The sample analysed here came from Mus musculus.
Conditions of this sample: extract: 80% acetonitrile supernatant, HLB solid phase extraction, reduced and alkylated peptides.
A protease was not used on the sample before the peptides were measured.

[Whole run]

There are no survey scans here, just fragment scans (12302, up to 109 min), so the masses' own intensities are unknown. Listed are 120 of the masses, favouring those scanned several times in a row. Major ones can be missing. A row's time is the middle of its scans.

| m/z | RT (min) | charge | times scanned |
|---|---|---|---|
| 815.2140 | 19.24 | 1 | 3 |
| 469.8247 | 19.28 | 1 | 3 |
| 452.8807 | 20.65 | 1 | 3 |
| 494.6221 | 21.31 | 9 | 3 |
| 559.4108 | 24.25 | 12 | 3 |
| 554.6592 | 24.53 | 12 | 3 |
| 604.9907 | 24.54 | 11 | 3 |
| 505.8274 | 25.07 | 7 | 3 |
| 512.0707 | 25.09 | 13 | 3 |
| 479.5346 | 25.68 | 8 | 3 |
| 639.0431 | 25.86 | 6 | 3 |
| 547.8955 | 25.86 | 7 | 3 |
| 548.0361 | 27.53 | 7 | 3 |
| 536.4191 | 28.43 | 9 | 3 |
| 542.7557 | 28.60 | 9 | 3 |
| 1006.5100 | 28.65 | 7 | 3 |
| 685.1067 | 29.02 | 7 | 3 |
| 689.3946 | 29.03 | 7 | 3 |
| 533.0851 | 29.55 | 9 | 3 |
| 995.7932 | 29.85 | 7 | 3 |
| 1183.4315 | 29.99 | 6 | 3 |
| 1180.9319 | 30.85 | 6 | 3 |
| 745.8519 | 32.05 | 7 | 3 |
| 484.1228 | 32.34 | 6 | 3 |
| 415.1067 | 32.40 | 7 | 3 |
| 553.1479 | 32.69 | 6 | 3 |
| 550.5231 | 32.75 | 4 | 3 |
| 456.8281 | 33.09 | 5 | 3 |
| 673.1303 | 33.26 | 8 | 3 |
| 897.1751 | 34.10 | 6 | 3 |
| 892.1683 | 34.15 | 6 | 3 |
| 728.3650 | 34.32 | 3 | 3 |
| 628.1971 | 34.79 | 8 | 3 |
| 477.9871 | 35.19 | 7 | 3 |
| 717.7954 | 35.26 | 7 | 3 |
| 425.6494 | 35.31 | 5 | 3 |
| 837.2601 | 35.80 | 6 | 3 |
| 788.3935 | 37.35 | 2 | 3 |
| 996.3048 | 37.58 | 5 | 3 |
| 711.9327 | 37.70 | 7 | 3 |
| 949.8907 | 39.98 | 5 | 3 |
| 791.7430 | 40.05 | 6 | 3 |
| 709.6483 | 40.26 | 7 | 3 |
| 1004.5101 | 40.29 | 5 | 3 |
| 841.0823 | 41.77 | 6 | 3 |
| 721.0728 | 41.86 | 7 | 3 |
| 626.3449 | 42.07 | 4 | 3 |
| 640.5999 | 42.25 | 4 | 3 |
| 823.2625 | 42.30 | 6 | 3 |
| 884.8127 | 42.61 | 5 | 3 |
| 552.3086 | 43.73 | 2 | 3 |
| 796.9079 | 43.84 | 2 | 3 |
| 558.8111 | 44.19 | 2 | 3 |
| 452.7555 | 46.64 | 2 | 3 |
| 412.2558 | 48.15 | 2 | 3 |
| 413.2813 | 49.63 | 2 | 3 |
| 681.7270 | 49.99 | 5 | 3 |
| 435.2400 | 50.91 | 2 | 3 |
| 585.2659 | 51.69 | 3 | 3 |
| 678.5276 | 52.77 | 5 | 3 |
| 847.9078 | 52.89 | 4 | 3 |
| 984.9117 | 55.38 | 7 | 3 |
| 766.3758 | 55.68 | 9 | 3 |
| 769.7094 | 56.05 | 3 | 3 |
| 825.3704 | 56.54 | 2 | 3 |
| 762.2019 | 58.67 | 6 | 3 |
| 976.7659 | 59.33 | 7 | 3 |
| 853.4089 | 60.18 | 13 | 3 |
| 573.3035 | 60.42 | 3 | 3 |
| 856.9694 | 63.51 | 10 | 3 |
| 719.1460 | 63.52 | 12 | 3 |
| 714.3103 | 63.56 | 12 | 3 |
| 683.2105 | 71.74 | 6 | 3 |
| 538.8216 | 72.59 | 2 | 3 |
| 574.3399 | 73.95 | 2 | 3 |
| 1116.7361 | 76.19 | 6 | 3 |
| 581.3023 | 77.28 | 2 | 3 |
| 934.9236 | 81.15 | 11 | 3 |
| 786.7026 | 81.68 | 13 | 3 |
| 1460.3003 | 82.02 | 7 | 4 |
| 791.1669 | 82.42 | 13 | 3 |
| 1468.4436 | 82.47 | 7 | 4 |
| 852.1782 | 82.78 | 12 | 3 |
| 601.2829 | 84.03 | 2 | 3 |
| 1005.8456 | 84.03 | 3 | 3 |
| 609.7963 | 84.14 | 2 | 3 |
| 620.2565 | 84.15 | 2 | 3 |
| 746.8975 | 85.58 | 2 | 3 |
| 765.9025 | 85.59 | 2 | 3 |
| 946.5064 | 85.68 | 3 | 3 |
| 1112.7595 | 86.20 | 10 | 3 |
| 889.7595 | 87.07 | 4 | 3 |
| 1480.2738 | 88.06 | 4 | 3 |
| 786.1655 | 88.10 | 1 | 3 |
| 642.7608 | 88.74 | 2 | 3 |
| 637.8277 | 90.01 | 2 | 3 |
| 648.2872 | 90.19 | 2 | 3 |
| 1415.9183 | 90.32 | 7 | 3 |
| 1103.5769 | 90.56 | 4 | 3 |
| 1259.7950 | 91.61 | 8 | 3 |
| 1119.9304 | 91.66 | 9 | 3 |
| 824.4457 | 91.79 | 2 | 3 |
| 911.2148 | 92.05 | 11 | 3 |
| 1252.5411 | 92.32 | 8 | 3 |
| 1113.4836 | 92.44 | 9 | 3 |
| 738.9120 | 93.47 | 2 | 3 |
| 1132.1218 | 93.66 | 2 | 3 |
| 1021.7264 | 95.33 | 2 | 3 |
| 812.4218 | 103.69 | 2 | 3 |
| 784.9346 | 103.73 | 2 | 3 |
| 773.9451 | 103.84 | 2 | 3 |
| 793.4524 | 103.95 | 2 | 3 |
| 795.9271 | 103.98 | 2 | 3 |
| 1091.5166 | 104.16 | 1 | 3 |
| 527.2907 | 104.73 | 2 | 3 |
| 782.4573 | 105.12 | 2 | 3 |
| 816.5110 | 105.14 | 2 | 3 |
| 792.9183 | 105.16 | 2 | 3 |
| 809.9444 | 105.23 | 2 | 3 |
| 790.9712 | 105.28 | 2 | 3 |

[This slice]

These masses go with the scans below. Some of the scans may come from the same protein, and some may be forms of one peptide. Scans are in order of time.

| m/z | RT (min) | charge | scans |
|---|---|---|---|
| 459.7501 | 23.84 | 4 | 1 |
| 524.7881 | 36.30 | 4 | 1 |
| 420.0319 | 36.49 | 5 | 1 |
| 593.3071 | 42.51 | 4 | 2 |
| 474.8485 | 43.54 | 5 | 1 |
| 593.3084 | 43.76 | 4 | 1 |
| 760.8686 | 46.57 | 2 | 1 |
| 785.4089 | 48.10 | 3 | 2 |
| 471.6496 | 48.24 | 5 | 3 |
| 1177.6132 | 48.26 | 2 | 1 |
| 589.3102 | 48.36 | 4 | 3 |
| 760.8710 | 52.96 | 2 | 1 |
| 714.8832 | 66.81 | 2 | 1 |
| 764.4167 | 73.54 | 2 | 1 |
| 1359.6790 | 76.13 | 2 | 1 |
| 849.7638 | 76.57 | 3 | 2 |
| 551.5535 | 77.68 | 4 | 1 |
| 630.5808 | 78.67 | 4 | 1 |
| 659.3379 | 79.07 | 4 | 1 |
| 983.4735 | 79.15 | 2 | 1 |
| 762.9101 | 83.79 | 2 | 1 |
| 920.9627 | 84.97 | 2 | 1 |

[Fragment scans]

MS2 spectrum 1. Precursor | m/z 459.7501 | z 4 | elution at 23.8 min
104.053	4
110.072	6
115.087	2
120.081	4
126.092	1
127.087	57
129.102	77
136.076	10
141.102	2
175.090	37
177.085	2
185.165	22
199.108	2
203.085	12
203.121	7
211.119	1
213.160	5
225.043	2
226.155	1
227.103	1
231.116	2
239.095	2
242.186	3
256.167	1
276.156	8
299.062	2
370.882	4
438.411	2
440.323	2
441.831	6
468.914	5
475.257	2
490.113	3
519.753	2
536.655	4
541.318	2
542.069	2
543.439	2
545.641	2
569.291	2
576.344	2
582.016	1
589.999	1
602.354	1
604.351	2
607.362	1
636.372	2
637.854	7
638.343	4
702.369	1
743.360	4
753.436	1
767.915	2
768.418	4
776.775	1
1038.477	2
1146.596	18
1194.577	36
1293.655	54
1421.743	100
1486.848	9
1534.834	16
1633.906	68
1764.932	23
Call: AMVIKVGVASHKDSHKE 99%
Labelled peaks: 276.156 y2+; 743.360 y6+; 1038.477 y9+; 519.753 y9++; 569.291 y10++; 1194.577 y11+; 1293.655 y12+; 1421.743 y13+; 1534.834 y14+; 767.915 y14++; 1633.906 y15+; 1764.932 y16+; 203.085 b2+; 475.257 b14+++; 702.369 y13-H2O++; 602.354 b12-H2O++; 175.090 a2+; 185.165 internal-VI-CO; 203.121 internal-MV-CO; 213.160 internal-VI; 231.116 internal-MV; 242.186 internal-IK; 256.167 internal-VGV; 440.323 internal-VIKV; 104.053 immonium M; 110.072 immonium H

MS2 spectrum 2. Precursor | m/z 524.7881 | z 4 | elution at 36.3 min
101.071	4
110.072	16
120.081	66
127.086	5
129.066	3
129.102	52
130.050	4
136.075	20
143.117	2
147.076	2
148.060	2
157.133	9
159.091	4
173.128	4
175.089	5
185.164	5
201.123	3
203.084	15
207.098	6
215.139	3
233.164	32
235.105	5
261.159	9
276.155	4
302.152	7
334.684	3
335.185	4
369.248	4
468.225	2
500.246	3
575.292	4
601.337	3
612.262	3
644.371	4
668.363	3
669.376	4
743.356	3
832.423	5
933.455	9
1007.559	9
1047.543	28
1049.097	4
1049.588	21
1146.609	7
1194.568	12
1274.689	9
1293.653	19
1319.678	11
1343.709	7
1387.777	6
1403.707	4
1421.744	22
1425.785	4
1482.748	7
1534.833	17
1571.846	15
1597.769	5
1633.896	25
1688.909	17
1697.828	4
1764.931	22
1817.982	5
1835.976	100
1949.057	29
Compared with scan 1, this peptide measures about 260.15 Da heavier. The peaks in common include that scan's y2+, y6+, y11+, y12+, y13+, y14+, y15+ and y16+.
Call: FLAMVIKVGVASHKDSHKE 99%
Labelled peaks: 148.060 y1+; 276.155 y2+; 500.246 y4+; 743.356 y6+; 1194.568 y11+; 1293.653 y12+; 1421.744 y13+; 1534.833 y14+; 1633.896 y15+; 1764.931 y16+; 1835.976 y17+; 261.159 b2+; 1949.057 b18+; 130.050 y1-H2O+; 1817.982 y17-H2O+; 233.164 a2+; 175.089 internal-AM-CO; 203.084 internal-AM; 302.152 internal-AMV; 110.072 immonium H; 120.081 immonium F

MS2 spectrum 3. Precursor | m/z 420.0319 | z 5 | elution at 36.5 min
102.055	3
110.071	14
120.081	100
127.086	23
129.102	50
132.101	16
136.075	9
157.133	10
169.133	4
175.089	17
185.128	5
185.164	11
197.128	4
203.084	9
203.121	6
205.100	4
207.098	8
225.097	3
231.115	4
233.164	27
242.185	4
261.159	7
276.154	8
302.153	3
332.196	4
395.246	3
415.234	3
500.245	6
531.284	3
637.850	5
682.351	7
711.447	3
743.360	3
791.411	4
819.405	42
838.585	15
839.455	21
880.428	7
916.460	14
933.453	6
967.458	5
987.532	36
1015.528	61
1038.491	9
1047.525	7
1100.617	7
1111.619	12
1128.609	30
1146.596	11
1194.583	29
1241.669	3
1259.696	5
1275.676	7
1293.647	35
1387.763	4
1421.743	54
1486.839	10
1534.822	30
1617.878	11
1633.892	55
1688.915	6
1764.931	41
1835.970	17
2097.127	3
Same neutral mass as scan 2, in a different charge state and at about the same time. The peaks in common include that scan's y6+, y11+, y12+, y13+, y14+, y15+, y16+ and y17+.
Call: FLAMVIKVGVASHKDSHKE 99%
Labelled peaks: 276.154 y2+; 500.245 y4+; 743.360 y6+; 880.428 y7+; 967.458 y8+; 1038.491 y9+; 1194.583 y11+; 1293.647 y12+; 1421.743 y13+; 1534.822 y14+; 1633.892 y15+; 1764.931 y16+; 1835.970 y17+; 261.159 b2+; 332.196 b3+; 233.164 a2+; 157.133 internal-LA-CO; 175.089 internal-AM-CO; 185.128 internal-LA; 203.084 internal-AM; 203.121 internal-MV-CO; 225.097 internal-SH; 231.115 internal-MV; 242.185 internal-IK; 302.153 internal-AMV; 415.234 internal-LAMV; 102.055 immonium E; 110.071 immonium H; 120.081 immonium F

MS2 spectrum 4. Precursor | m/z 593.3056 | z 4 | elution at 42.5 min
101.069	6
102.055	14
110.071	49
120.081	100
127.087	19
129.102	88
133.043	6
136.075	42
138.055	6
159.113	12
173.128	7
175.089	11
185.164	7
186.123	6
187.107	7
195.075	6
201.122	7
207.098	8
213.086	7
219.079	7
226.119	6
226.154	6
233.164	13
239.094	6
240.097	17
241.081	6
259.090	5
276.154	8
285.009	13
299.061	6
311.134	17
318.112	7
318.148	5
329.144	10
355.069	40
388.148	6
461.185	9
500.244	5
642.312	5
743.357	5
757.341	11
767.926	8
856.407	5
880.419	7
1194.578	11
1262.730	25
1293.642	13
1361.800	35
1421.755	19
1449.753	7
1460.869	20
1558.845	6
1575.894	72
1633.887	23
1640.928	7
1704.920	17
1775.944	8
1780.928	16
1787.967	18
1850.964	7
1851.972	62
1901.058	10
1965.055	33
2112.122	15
Compared with scan 2, the neutral mass is about 274.07 Da heavier. Recurring here: scan 2's y2+, y4+, y6+, y11+, y12+, y13+ and y15+.
Call: EEFLAM[+15.9949]VIKVGVASHKDSHKE 90%
Labelled peaks: 276.154 y2+; 500.244 y4+; 743.357 y6+; 880.419 y7+; 1194.578 y11+; 1293.642 y12+; 1421.755 y13+; 767.926 y14++; 1633.887 y15+; 1780.928 y16+; 1851.972 y17+; 1965.055 y18+; 2112.122 y19+; 259.090 b2+; 1787.967 y17-CH4SO+; 1901.058 y18-CH4SO+; 241.081 b2-H2O+; 388.148 b3-H2O+; 102.055 a1+; 318.148 internal-AM[+15.9949]V; 110.071 immonium H; 120.081 immonium F

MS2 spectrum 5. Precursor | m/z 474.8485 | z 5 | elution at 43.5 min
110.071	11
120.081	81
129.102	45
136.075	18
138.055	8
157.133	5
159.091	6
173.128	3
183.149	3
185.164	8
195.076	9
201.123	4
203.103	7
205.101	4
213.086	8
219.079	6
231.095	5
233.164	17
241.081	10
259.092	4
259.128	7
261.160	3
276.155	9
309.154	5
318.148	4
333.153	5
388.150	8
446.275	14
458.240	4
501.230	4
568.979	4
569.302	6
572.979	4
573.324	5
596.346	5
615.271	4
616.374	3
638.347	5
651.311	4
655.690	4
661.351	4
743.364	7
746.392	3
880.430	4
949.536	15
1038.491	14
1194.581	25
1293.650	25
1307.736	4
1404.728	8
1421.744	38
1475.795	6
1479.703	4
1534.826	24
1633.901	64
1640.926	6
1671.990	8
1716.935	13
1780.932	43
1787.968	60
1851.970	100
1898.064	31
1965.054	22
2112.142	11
The same neutral mass as scan 4, at another charge. The peaks in common include scan 4's y11+, y12+, y13+, y15+, y16+, y17+, y18+ and y19+.
Call: EEFLAM[+15.9949]VIKVGVASHKDSHKE 99%
Labelled peaks: 276.155 y2+; 615.271 y5+; 743.364 y6+; 880.430 y7+; 1038.491 y9+; 1194.581 y11+; 1293.650 y12+; 1421.744 y13+; 1534.826 y14+; 1633.901 y15+; 1780.932 y16+; 1851.970 y17+; 1965.054 y18+; 655.690 y18+++; 2112.142 y19+; 259.092 b2+; 259.128 y2-NH3+; 1404.728 y13-NH3+; 1716.935 y16-CH4SO+; 1787.968 y17-CH4SO+; 241.081 b2-H2O+; 388.150 b3-H2O+; 501.230 b4-H2O+; 231.095 a2+; 219.079 internal-AM[+15.9949]; 233.164 internal-FL-CO; 261.160 internal-FL; 318.148 internal-AM[+15.9949]V; 110.071 immonium H; 120.081 immonium F

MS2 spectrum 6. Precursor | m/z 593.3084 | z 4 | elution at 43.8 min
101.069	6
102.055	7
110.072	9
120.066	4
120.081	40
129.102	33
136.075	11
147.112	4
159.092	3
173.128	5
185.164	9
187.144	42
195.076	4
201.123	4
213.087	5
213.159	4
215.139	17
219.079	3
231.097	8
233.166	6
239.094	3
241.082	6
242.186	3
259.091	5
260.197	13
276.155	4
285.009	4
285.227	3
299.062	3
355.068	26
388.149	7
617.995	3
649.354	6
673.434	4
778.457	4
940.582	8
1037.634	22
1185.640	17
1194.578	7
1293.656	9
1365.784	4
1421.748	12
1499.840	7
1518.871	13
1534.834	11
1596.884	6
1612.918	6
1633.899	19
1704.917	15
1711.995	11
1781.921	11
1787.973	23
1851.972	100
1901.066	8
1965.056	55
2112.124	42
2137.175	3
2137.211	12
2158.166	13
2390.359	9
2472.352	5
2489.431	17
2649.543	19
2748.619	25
The same neutral mass as scan 5, in a different charge state and at about the same time. The peaks in common include scan 5's y11+, y12+, y13+, y14+, y15+, y17+, y18+ and y19+.
Call: EEFLAM[+15.9949]VIKVGVASHKDSHKE 90%
Labelled peaks: 276.155 y2+; 1194.578 y11+; 1293.656 y12+; 1421.748 y13+; 1534.834 y14+; 1633.899 y15+; 1851.972 y17+; 617.995 y17+++; 1965.056 y18+; 2112.124 y19+; 259.091 b2+; 1787.973 y17-CH4SO+; 1901.066 y18-CH4SO+; 241.082 b2-H2O+; 388.149 b3-H2O+; 102.055 a1+; 231.097 a2+; 185.164 internal-VI-CO; 213.159 internal-VI; 219.079 internal-AM[+15.9949]; 242.186 internal-IK; 110.072 immonium H; 120.081 immonium F

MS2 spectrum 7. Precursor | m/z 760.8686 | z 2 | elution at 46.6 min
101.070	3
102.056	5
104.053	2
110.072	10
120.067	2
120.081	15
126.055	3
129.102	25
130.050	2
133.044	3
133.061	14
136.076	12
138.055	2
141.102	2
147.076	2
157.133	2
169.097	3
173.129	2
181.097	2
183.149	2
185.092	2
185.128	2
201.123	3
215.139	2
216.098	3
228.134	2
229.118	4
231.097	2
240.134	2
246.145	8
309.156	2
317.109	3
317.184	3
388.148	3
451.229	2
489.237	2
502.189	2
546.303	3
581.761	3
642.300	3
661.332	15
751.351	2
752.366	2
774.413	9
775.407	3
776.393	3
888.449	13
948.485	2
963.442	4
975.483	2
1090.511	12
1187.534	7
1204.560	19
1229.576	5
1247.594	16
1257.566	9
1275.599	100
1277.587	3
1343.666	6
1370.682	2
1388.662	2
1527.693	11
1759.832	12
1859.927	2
Call: FRELDINSDNAIN 99%
Labelled peaks: 133.061 y1+; 246.145 y2+; 317.184 y3+; 546.303 b4+; 661.332 b5+; 774.413 b6+; 888.449 b7+; 975.483 b8+; 1090.511 b9+; 1204.560 b10+; 1275.599 b11+; 1388.662 b12+; 228.134 y2-H2O+; 229.118 y2-NH3+; 1187.534 b10-NH3+; 1257.566 b11-H2O+; 1370.682 b12-H2O+; 1247.594 a11+; 752.366 prec-NH3++; 157.133 internal-AI-CO; 185.128 internal-AI; 317.109 internal-NSD; 388.148 internal-SDNA; 102.056 immonium E; 120.081 immonium F

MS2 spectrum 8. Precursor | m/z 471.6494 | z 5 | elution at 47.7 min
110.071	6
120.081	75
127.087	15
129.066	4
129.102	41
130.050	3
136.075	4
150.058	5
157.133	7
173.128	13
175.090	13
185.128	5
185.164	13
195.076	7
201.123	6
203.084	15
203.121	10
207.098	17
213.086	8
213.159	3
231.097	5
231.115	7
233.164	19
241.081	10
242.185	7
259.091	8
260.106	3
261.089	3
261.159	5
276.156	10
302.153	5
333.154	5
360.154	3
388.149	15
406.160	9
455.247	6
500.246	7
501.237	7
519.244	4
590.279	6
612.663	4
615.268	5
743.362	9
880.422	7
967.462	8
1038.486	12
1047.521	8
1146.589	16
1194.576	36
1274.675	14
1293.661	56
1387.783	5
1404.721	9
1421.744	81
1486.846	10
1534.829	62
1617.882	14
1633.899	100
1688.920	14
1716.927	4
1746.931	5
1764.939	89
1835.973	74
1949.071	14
Relative to scan 4, this peptide measures about 15.98 Da lighter. Shared peaks include scan 4's y2+, y4+, y6+, y7+, y11+, y12+, y13+ and y15+. Moved by the same mass: scan 4's y16+ to 1764.939, y17+ to 1835.973, y18+ to 1949.071.
Call: EEFLAMVIKVGVASHKDSHKE 99%
Labelled peaks: 276.156 y2+; 500.246 y4+; 615.268 y5+; 743.362 y6+; 880.422 y7+; 967.462 y8+; 1038.486 y9+; 1194.576 y11+; 1293.661 y12+; 1421.744 y13+; 1534.829 y14+; 1633.899 y15+; 1764.939 y16+; 1835.973 y17+; 612.663 y17+++; 1949.071 y18+; 259.091 b2+; 406.160 b3+; 519.244 b4+; 590.279 b5+; 130.050 y1-H2O+; 1404.721 y13-NH3+; 1746.931 y16-H2O+; 241.081 b2-H2O+; 388.149 b3-H2O+; 501.237 b4-H2O+; 231.097 a2+; 157.133 internal-LA-CO; 175.090 internal-AM-CO; 185.128 internal-LA; 185.164 internal-VI-CO; 203.084 internal-AM; 203.121 internal-MV-CO; 213.159 internal-VI; 231.115 internal-MV; 233.164 internal-FL-CO; 242.185 internal-IK; 261.159 internal-FL; 302.153 internal-AMV; 110.071 immonium H; 120.081 immonium F

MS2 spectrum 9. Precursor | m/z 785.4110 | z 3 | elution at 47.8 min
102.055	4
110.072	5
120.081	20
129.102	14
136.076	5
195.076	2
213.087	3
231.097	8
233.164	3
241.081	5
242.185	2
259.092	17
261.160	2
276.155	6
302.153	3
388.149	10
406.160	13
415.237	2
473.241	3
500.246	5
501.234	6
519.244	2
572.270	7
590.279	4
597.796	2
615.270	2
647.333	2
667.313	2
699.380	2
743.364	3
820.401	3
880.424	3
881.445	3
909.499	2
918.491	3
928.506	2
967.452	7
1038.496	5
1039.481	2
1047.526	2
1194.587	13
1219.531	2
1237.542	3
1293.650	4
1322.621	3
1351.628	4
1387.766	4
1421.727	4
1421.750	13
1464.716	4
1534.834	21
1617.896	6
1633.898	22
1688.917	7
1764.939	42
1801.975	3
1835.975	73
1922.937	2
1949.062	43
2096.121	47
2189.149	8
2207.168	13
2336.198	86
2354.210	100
Same neutral mass as scan 8, in a different charge state and at about the same time. Shared peaks include scan 8's y11+, y12+, y13+, y14+, y15+, y16+, y17+ and y18+.
Call: EEFLAMVIKVGVASHKDSHKE 99%
Labelled peaks: 276.155 y2+; 500.246 y4+; 615.270 y5+; 743.364 y6+; 880.424 y7+; 967.452 y8+; 1038.496 y9+; 1194.587 y11+; 597.796 y11++; 1293.650 y12+; 647.333 y12++; 1421.750 y13+; 1534.834 y14+; 1633.898 y15+; 1764.939 y16+; 1835.975 y17+; 918.491 y17++; 1949.062 y18+; 2096.121 y19+; 699.380 y19+++; 259.092 b2+; 406.160 b3+; 519.244 b4+; 590.279 b5+; 1387.766 b13+; 2207.168 b20+; 241.081 b2-H2O+; 388.149 b3-H2O+; 501.234 b4-H2O+; 572.270 b5-H2O+; 2189.149 b20-H2O+; 102.055 a1+; 231.097 a2+; 2354.210 prec+; 233.164 internal-FL-CO; 242.185 internal-IK; 261.160 internal-FL; 302.153 internal-AMV; 415.237 internal-LAMV; 110.072 immonium H; 120.081 immonium F

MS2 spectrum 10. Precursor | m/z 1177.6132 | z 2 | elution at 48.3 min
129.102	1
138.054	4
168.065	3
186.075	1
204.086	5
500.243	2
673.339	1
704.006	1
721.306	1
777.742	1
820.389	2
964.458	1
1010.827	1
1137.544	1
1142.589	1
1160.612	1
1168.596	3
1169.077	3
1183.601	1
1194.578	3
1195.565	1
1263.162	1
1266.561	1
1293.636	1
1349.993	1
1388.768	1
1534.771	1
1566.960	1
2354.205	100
Same neutral mass as scan 9, in a different charge state and at about the same time. Shared peaks include that scan's y4+, y11+ and y12+.
Call: EEFLAMVIKVGVASHKDSHKE 90%
Labelled peaks: 500.243 y4+; 1137.544 y10+; 1194.578 y11+; 1293.636 y12+; 721.306 b6+; 820.389 b7+; 1160.612 b10+; 1168.596 prec-H2O++; 1169.077 prec-NH3++; 2354.205 prec+

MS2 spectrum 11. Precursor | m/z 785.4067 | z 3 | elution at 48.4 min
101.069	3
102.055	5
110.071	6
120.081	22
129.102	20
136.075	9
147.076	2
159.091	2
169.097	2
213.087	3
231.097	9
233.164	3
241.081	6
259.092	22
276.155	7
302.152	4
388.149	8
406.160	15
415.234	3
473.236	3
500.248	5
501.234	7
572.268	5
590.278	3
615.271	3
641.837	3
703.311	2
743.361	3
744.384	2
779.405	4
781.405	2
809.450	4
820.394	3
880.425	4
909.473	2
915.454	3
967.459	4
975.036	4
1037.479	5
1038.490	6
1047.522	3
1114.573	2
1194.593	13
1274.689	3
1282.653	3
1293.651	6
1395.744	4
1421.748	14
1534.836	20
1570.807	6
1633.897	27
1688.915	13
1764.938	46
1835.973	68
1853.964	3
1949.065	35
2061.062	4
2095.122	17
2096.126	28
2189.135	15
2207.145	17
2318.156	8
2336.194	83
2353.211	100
The same neutral mass as scan 8, in a different charge state. Shared peaks include that scan's y11+, y12+, y13+, y14+, y15+, y16+, y17+ and y18+.
Call: EEFLAMVIKVGVASHKDSHKE 90%
Labelled peaks: 276.155 y2+; 500.248 y4+; 615.271 y5+; 743.361 y6+; 880.425 y7+; 967.459 y8+; 1038.490 y9+; 1194.593 y11+; 1293.651 y12+; 1421.748 y13+; 1534.836 y14+; 1633.897 y15+; 1764.938 y16+; 1835.973 y17+; 1949.065 y18+; 975.036 y18++; 2096.126 y19+; 259.092 b2+; 406.160 b3+; 590.278 b5+; 820.394 b7+; 2207.145 b20+; 909.473 y17-H2O++; 241.081 b2-H2O+; 388.149 b3-H2O+; 501.234 b4-H2O+; 572.268 b5-H2O+; 703.311 b6-H2O+; 915.454 b8-H2O+; 2061.062 b19-H2O+; 2189.135 b20-H2O+; 102.055 a1+; 231.097 a2+; 779.405 prec-H2O+++; 302.152 internal-AMV; 415.234 internal-LAMV; 110.071 immonium H; 120.081 immonium F

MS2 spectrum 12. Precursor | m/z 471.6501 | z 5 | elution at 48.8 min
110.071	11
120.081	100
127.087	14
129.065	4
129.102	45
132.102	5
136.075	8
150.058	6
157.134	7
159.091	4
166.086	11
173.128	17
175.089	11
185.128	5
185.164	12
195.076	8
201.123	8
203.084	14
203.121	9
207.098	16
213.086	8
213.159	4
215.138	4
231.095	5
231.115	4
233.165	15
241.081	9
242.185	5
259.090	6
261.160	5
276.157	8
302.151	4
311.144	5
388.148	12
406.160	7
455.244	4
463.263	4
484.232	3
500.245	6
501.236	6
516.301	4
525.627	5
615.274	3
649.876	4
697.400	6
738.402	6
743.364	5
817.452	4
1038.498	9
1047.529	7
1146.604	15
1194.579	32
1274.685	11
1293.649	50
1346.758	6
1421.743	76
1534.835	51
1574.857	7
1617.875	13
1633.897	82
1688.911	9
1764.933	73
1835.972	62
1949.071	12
Same neutral mass as scan 10, at another charge. Recurring here: scan 10's y4+, y11+ and y12+.
Call: EEFLAMVIKVGVASHKDSHKE 99%
Labelled peaks: 276.157 y2+; 500.245 y4+; 615.274 y5+; 743.364 y6+; 484.232 y8++; 1038.498 y9+; 1194.579 y11+; 1293.649 y12+; 1421.743 y13+; 1534.835 y14+; 1633.897 y15+; 817.452 y15++; 1764.933 y16+; 1835.972 y17+; 1949.071 y18+; 259.090 b2+; 406.160 b3+; 241.081 b2-H2O+; 388.148 b3-H2O+; 501.236 b4-H2O+; 231.095 a2+; 157.134 internal-LA-CO; 175.089 internal-AM-CO; 185.128 internal-LA; 185.164 internal-VI-CO; 203.084 internal-AM; 203.121 internal-MV-CO; 213.159 internal-VI; 231.115 internal-MV; 233.165 internal-FL-CO; 242.185 internal-IK; 261.160 internal-FL; 302.151 internal-AMV; 110.071 immonium H; 120.081 immonium F

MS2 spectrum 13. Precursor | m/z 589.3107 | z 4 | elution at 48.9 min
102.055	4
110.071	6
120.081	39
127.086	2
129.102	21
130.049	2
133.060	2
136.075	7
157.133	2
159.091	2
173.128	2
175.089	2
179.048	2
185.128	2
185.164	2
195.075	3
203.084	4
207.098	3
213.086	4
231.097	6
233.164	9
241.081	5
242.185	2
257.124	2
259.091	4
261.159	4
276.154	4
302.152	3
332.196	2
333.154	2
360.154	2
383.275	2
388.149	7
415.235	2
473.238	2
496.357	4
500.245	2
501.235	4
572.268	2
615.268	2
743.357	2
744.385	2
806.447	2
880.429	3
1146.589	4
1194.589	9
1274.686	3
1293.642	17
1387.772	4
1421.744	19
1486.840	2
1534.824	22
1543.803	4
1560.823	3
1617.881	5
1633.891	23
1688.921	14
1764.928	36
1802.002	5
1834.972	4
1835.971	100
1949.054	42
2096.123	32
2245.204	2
Same neutral mass as scan 12, at another charge and at about the same time. The peaks in common include that scan's y11+, y12+, y13+, y14+, y15+, y16+, y17+ and y18+.
Call: EEFLAMVIKVGVASHKDSHKE 99%
Labelled peaks: 276.154 y2+; 500.245 y4+; 615.268 y5+; 743.357 y6+; 880.429 y7+; 1194.589 y11+; 1293.642 y12+; 1421.744 y13+; 1534.824 y14+; 1633.891 y15+; 1764.928 y16+; 1835.971 y17+; 1949.054 y18+; 2096.123 y19+; 259.091 b2+; 1387.772 b13+; 130.049 y1-H2O+; 241.081 b2-H2O+; 388.149 b3-H2O+; 501.235 b4-H2O+; 572.268 b5-H2O+; 102.055 a1+; 231.097 a2+; 157.133 internal-LA-CO; 175.089 internal-AM-CO; 185.128 internal-LA; 203.084 internal-AM; 233.164 internal-FL-CO; 242.185 internal-IK; 261.159 internal-FL; 302.152 internal-AMV; 332.196 internal-FLA; 415.235 internal-LAMV; 110.071 immonium H; 120.081 immonium F

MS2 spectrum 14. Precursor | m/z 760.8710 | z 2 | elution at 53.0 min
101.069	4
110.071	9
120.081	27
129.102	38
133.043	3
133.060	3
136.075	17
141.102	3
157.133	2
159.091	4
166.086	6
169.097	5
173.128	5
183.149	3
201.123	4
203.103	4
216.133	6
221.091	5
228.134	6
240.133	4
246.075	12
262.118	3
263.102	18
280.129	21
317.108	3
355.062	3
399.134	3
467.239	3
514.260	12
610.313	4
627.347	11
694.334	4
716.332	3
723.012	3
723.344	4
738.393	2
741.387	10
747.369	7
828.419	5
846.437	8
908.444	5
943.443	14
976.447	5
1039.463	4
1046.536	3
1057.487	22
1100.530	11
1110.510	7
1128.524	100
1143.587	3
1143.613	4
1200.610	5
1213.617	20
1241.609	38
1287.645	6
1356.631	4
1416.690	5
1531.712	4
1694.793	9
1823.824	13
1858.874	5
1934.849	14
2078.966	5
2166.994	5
Call: RELDINSDNAINF 99%
Labelled peaks: 166.086 y1+; 280.129 y2+; 514.260 b4+; 627.347 b5+; 741.387 b6+; 828.419 b7+; 943.443 b8+; 1057.487 b9+; 1128.524 b10+; 1241.609 b11+; 262.118 y2-H2O+; 263.102 y2-NH3+; 610.313 b5-NH3+; 1110.510 b10-H2O+; 1100.530 a10+; 1213.617 a11+; 228.134 internal-IN; 317.108 internal-NSD; 120.081 immonium F

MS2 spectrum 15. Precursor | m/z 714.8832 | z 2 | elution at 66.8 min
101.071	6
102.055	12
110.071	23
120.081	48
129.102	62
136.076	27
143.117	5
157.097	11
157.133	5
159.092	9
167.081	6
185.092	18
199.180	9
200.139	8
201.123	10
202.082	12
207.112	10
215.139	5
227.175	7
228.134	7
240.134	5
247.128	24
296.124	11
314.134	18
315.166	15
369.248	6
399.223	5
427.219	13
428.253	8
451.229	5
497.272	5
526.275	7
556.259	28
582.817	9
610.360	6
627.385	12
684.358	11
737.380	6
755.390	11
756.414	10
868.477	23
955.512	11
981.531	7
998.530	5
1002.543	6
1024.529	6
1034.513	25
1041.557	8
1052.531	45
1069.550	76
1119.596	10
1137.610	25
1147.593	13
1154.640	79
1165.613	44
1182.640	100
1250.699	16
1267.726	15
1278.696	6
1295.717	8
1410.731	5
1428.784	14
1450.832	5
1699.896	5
Call: PSELEKALSNLID 99%
Labelled peaks: 247.128 y2+; 1002.543 y9+; 185.092 b2+; 314.134 b3+; 427.219 b4+; 556.259 b5+; 684.358 b6+; 755.390 b7+; 868.477 b8+; 955.512 b9+; 1069.550 b10+; 1182.640 b11+; 1295.717 b12+; 428.253 y8-H2O++; 167.081 b2-H2O+; 296.124 b3-H2O+; 737.380 b7-H2O+; 1052.531 b10-NH3+; 526.275 b10-H2O++; 1165.613 b11-NH3+; 582.817 b11-H2O++; 1278.696 b12-NH3+; 157.097 a2+; 399.223 a4+; 1041.557 a10+; 1154.640 a11+; 1267.726 a12+; 199.180 internal-LI-CO; 200.139 internal-KA; 201.123 internal-LS; 202.082 internal-SN; 227.175 internal-LI; 228.134 internal-NL; 315.166 internal-LSN; 102.055 immonium E

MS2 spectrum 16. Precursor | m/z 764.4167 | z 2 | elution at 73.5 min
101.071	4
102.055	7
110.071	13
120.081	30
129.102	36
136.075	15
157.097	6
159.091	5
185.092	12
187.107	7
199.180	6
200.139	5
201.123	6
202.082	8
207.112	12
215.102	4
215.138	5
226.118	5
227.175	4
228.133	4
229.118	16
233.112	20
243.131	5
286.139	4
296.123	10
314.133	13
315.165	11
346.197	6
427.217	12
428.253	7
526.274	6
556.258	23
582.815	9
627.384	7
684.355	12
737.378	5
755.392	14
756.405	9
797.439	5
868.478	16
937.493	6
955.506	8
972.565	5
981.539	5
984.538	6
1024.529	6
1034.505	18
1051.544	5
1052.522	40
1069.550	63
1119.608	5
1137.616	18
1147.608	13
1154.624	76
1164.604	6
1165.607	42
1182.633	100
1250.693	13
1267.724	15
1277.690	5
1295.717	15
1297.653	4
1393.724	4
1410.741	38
Against scan 15, the neutral mass is about 99.07 Da heavier. Recurring here: scan 15's b5+, b6+, b7+, b8+, b9+, b10+, b11+ and b12+. Shifted by that mass: that scan's y2+ to 346.197 (y3+ here).
Call: PSELEKALSNLIDV 99%
Labelled peaks: 233.112 y2+; 346.197 y3+; 972.565 y9+; 185.092 b2+; 314.133 b3+; 427.217 b4+; 556.258 b5+; 684.355 b6+; 755.392 b7+; 868.478 b8+; 955.506 b9+; 1069.550 b10+; 1182.633 b11+; 1295.717 b12+; 1410.741 b13+; 215.102 y2-H2O+; 756.405 y7-NH3+; 296.123 b3-H2O+; 737.378 b7-H2O+; 937.493 b9-H2O+; 1051.544 b10-H2O+; 1052.522 b10-NH3+; 526.274 b10-H2O++; 1165.607 b11-NH3+; 582.815 b11-H2O++; 1393.724 b13-NH3+; 157.097 a2+; 286.139 a3+; 1267.724 a12+; 199.180 internal-LI-CO; 200.139 internal-KA; 201.123 internal-LS; 202.082 internal-SN; 215.138 internal-EL-CO; 227.175 internal-LI; 228.133 internal-NL; 229.118 internal-ID; 243.131 internal-EL; 315.165 internal-LSN; 102.055 immonium E

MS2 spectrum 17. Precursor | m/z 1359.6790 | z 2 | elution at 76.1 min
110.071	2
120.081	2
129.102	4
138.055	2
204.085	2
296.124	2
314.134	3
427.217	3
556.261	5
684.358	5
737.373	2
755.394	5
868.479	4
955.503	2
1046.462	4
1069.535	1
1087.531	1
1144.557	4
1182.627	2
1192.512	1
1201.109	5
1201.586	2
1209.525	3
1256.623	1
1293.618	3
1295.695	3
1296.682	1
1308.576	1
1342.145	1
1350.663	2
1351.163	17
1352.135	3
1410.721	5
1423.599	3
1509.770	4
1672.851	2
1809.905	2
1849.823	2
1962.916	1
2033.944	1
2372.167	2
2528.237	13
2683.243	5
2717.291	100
Against scan 16, the neutral mass is about 1190.52 Da heavier. Shared peaks include scan 16's b6+, b7+, b8+, b9+, b10+, b11+, b12+ and b13+.
Call: PSELEKALSNLIDVYHNYSNIQGN 99%
Labelled peaks: 1046.462 y9+; 1209.525 y10+; 1308.576 y11+; 1423.599 y12+; 314.134 b3+; 427.217 b4+; 556.261 b5+; 684.358 b6+; 755.394 b7+; 868.479 b8+; 955.503 b9+; 1069.535 b10+; 1182.627 b11+; 1295.695 b12+; 1410.721 b13+; 1672.851 b15+; 1809.905 b16+; 1087.531 b19++; 1144.557 b20++; 1201.109 b21++; 1293.618 b23++; 1192.512 y10-NH3+; 296.124 b3-H2O+; 737.373 b7-H2O+; 1256.623 b22-NH3++; 1350.663 prec-H2O++; 1351.163 prec-NH3++; 110.071 immonium H

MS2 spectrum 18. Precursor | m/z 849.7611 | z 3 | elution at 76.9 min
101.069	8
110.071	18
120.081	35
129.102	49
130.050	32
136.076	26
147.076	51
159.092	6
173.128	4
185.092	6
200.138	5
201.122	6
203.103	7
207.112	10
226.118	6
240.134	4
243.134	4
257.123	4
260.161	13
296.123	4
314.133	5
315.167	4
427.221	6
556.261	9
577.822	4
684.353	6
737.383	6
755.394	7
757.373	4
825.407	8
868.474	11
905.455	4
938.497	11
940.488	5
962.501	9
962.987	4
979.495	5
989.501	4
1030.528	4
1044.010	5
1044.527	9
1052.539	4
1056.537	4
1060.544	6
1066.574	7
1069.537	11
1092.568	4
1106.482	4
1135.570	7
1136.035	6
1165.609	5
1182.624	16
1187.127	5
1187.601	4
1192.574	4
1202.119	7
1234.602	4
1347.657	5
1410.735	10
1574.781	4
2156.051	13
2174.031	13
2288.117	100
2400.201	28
Compared with scan 17, the neutral mass is about 171.08 Da lighter. The peaks in common include scan 17's b4+, b5+, b6+, b7+, b8+, b10+, b11+ and b13+.
Call: PSELEKALSNLIDVYHNYSNIQ 99%
Labelled peaks: 147.076 y1+; 260.161 y2+; 185.092 b2+; 314.133 b3+; 427.221 b4+; 556.261 b5+; 684.353 b6+; 755.394 b7+; 868.474 b8+; 1069.537 b10+; 1182.624 b11+; 1410.735 b13+; 962.501 b17++; 1044.010 b18++; 2288.117 b20+; 130.050 y1-NH3+; 243.134 y2-NH3+; 1347.657 y11-H2O+; 1574.781 y13-H2O+; 296.123 b3-H2O+; 737.383 b7-H2O+; 938.497 b9-NH3+; 1052.539 b10-NH3+; 1165.609 b11-NH3+; 2156.051 b19-H2O+; 1135.570 b20-H2O++; 1136.035 b20-NH3++; 1192.574 b21-NH3++; 173.128 internal-LS-CO; 200.138 internal-KA; 201.122 internal-LS; 315.167 internal-LSN; 110.071 immonium H; 136.076 immonium Y

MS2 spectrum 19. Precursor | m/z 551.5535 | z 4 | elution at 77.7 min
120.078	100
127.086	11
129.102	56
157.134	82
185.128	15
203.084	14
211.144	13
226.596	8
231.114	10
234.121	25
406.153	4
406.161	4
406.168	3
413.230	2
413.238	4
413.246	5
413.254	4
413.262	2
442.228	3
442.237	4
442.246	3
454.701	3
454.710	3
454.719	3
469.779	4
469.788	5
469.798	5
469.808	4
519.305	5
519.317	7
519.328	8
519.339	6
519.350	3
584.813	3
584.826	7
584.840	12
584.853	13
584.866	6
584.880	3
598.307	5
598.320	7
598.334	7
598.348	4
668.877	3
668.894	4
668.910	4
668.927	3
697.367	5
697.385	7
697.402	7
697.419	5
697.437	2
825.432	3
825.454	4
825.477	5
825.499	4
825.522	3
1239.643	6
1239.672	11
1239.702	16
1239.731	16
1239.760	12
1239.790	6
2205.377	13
Call: AINFEEFLAMVIKVGVASHK 90%
Labelled peaks: 442.237 y4+; 598.334 y6+; 697.402 y7+; 825.499 y8+; 413.254 y8++; 469.788 y9++; 519.328 y10++; 584.853 y11++; 1239.731 y12+; 185.128 b2+; 129.102 y1-H2O+; 157.134 a2+; 203.084 internal-AM; 406.161 internal-FEE; 120.078 immonium F

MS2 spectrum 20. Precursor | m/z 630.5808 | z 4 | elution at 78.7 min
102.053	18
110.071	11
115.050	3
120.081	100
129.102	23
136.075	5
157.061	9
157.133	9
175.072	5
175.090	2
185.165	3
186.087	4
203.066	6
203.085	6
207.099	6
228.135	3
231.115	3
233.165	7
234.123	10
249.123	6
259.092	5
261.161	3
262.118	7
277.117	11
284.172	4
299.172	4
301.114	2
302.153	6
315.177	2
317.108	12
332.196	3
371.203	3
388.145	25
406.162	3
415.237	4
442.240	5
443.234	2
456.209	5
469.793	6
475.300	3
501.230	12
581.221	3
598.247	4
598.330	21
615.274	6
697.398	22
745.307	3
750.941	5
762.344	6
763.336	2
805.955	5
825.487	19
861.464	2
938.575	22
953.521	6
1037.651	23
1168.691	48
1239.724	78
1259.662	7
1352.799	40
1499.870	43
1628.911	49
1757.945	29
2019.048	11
Relative to scan 19, this peptide measures about 316.11 Da heavier. Recurring here: that scan's y4+, y6+, y7+, y8+, y9++ and y12+. Moved by the same mass: that scan's b2+ to 501.230 (b5+ here).
Call: SDNAINFEEFLAMVIKVGVASHK 99%
Labelled peaks: 284.172 y2+; 371.203 y3+; 442.240 y4+; 598.330 y6+; 697.398 y7+; 825.487 y8+; 938.575 y9+; 469.793 y9++; 1037.651 y10+; 1168.691 y11+; 1239.724 y12+; 1352.799 y13+; 1499.870 y14+; 1628.911 y15+; 1757.945 y16+; 2019.048 y18+; 203.066 b2+; 317.108 b3+; 388.145 b4+; 501.230 b5+; 615.274 b6+; 762.344 b7+; 129.102 y1-H2O+; 805.955 y15-H2O++; 598.247 b6-NH3+; 745.307 b7-NH3+; 175.072 a2+; 175.090 internal-AM-CO; 186.087 internal-NA; 203.085 internal-AM; 228.135 internal-IN; 231.115 internal-MV; 233.165 internal-FL-CO; 234.123 internal-NF-CO; 249.123 internal-FE-CO; 259.092 internal-EE; 261.161 internal-FL; 262.118 internal-NF; 277.117 internal-FE; 299.172 internal-NAI; 301.114 internal-DNA; 302.153 internal-AMV; 332.196 internal-FLA; 406.162 internal-FEE; 415.237 internal-LAMV; 102.053 immonium E; 110.071 immonium H; 120.081 immonium F

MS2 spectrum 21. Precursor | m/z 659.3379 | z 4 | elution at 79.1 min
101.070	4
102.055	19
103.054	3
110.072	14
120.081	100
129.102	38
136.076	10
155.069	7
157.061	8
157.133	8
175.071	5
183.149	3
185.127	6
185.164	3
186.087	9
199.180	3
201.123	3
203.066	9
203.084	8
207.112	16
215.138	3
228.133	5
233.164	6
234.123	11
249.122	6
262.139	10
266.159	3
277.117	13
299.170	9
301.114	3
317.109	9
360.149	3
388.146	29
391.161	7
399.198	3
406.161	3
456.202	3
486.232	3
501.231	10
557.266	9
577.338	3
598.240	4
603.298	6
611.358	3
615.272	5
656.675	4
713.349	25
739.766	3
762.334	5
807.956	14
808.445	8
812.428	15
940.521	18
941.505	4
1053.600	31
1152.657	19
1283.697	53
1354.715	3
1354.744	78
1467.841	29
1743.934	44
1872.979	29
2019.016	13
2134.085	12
Compared with scan 20, this peptide measures about 115.03 Da heavier. Recurring here: scan 20's b2+, b3+, b4+, b5+, b6+ and b7+. Shifted by that mass: scan 20's y2+ to 399.198 (y3+ here), y3+ to 486.232 (y4+ here), y4+ to 557.266 (y5+ here), y6+ to 713.349 (y7+ here), y7+ to 812.428 (y8+ here).
Call: SDNAINFEEFLAMVIKVGVASHKD 99%
Labelled peaks: 262.139 y2+; 399.198 y3+; 486.232 y4+; 557.266 y5+; 713.349 y7+; 812.428 y8+; 940.521 y9+; 1053.600 y10+; 1152.657 y11+; 1283.697 y12+; 1354.744 y13+; 1467.841 y14+; 807.956 y15++; 1743.934 y16+; 1872.979 y17+; 2134.085 y19+; 203.066 b2+; 317.109 b3+; 388.146 b4+; 501.231 b5+; 615.272 b6+; 762.334 b7+; 598.240 b6-NH3+; 175.071 a2+; 360.149 a4+; 157.133 internal-AI-CO; 185.127 internal-AI; 186.087 internal-NA; 203.084 internal-AM; 228.133 internal-IN; 249.122 internal-FE-CO; 266.159 internal-HK; 277.117 internal-FE; 299.170 internal-NAI; 301.114 internal-DNA; 391.161 internal-NFE; 406.161 internal-FEE; 102.055 immonium E; 110.072 immonium H; 120.081 immonium F

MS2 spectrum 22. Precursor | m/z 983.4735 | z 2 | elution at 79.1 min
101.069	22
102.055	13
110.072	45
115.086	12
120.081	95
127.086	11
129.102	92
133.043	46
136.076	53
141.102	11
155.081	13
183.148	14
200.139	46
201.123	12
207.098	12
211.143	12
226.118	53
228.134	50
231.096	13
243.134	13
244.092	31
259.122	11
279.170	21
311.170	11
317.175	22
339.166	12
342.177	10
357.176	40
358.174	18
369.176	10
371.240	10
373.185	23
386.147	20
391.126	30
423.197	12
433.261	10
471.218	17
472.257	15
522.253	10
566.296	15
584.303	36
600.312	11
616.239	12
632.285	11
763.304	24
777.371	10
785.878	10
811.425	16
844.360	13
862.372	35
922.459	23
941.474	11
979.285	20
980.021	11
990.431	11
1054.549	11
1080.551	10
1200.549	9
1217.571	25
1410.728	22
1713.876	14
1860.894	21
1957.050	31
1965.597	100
Call: TEC[+57.0215]PQFVQNINIENLF 99%
Labelled peaks: 279.170 y2+; 522.253 y4+; 231.096 b2+; 391.126 b3+; 616.239 b5+; 763.304 b6+; 862.372 b7+; 990.431 b8+; 844.360 b7-H2O+; 339.166 internal-NIE-H2O; 342.177 internal-VQN; 357.176 internal-NIE; 373.185 internal-PQF; 386.147 internal-C[+57.0215]PQ; 471.218 internal-NIEN; 472.257 internal-PQFV; 600.312 internal-PQFVQ; 101.069 immonium Q; 102.055 immonium E; 120.081 immonium F; 133.043 immonium C(cam)

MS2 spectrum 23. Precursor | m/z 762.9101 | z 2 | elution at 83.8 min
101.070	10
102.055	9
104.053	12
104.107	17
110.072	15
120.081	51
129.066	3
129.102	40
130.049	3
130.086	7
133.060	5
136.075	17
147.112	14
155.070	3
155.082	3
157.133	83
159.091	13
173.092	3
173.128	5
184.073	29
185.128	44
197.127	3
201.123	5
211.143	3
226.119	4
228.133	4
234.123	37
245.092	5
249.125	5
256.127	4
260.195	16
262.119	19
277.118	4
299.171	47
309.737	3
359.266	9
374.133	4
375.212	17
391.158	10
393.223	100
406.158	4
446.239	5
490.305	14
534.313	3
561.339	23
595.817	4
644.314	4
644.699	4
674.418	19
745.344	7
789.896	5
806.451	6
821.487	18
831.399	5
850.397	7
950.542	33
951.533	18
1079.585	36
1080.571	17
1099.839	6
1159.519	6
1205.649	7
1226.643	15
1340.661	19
Call: AINFEEFLAMVIK 99%
Labelled peaks: 147.112 y1+; 260.195 y2+; 359.266 y3+; 490.305 y4+; 561.339 y5+; 674.418 y6+; 821.487 y7+; 950.542 y8+; 1079.585 y9+; 1226.643 y10+; 185.128 b2+; 299.171 b3+; 446.239 b4+; 129.102 y1-H2O+; 130.086 y1-NH3+; 157.133 a2+; 228.133 internal-IN; 234.123 internal-NF-CO; 249.125 internal-FE-CO; 262.119 internal-NF; 277.118 internal-FE; 391.158 internal-NFE; 406.158 internal-FEE; 102.055 immonium E; 104.053 immonium M; 120.081 immonium F

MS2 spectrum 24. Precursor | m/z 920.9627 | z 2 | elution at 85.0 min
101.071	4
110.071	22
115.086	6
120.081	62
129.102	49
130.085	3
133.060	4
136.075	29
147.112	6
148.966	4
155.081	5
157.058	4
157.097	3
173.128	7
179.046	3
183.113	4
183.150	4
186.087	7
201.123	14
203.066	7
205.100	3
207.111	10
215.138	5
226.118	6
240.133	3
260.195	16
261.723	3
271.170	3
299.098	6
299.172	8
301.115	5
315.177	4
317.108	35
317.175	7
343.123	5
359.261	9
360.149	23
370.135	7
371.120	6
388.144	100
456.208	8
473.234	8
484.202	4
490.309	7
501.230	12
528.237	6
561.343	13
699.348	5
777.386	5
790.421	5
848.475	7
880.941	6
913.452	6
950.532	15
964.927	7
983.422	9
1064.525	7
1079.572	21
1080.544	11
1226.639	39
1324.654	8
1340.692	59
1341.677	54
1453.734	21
Against scan 23, this peptide measures about 316.11 Da heavier. Recurring here: scan 23's y1+, y2+, y3+, y4+, y5+, y8+, y9+ and y10+. Moved by the same mass: scan 23's b2+ to 501.230 (b5+ here).
Call: SDNAINFEEFLAMVIK 99%
Labelled peaks: 147.112 y1+; 260.195 y2+; 359.261 y3+; 490.309 y4+; 561.343 y5+; 950.532 y8+; 1079.572 y9+; 1226.639 y10+; 1340.692 y11+; 203.066 b2+; 317.108 b3+; 388.144 b4+; 501.230 b5+; 129.102 y1-H2O+; 130.085 y1-NH3+; 299.098 b3-H2O+; 370.135 b4-H2O+; 371.120 b4-NH3+; 484.202 b5-NH3+; 360.149 a4+; 473.234 a5+; 186.087 internal-NA; 299.172 internal-NAI; 301.115 internal-DNA; 120.081 immonium F

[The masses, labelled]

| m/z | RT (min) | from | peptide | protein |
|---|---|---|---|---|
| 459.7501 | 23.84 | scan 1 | AMVIKVGVASHKDSHKE | S100a8 |
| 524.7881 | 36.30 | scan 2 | FLAMVIKVGVASHKDSHKE | S100a8 |
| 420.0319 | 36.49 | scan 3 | FLAMVIKVGVASHKDSHKE | S100a8 |
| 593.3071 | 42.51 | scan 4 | EEFLAM[+15.9949]VIKVGVASHKDSHKE | S100a8 |
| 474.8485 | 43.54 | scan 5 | EEFLAM[+15.9949]VIKVGVASHKDSHKE | S100a8 |
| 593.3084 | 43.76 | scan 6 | EEFLAM[+15.9949]VIKVGVASHKDSHKE | S100a8 |
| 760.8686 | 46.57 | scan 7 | FRELDINSDNAIN | S100a8 |
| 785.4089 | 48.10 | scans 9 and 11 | EEFLAMVIKVGVASHKDSHKE | S100a8 |
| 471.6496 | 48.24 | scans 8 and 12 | EEFLAMVIKVGVASHKDSHKE | S100a8 |
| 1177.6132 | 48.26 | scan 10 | EEFLAMVIKVGVASHKDSHKE | S100a8 |
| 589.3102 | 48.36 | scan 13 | EEFLAMVIKVGVASHKDSHKE | S100a8 |
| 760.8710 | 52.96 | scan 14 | RELDINSDNAINF | S100a8 |
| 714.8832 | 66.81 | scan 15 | PSELEKALSNLID | S100a8 |
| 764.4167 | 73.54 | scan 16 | PSELEKALSNLIDV | S100a8 |
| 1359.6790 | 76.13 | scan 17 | PSELEKALSNLIDVYHNYSNIQGN | S100a8 |
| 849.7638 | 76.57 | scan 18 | PSELEKALSNLIDVYHNYSNIQ | S100a8 |
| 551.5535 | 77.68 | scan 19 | AINFEEFLAMVIKVGVASHK | S100a8 |
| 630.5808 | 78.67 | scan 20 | SDNAINFEEFLAMVIKVGVASHK | S100a8 |
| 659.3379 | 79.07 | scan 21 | SDNAINFEEFLAMVIKVGVASHKD | S100a8 |
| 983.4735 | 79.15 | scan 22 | TEC[+57.0215]PQFVQNINIENLF | S100a8 |
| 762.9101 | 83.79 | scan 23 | AINFEEFLAMVIK | S100a8 |
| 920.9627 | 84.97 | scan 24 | SDNAINFEEFLAMVIK | S100a8 |

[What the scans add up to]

- Scans 1, 2, 3, 4, 5, 6, 7, 8, 9, 10, 11, 12, 13, 14, 15, 16, 17, 18, 19, 20, 21, 22, 23 and 24: 15 peptides of Protein S100-A8 (S100a8, P27005). These scans cover residues 2-25 and 40-89 of its 89 residues.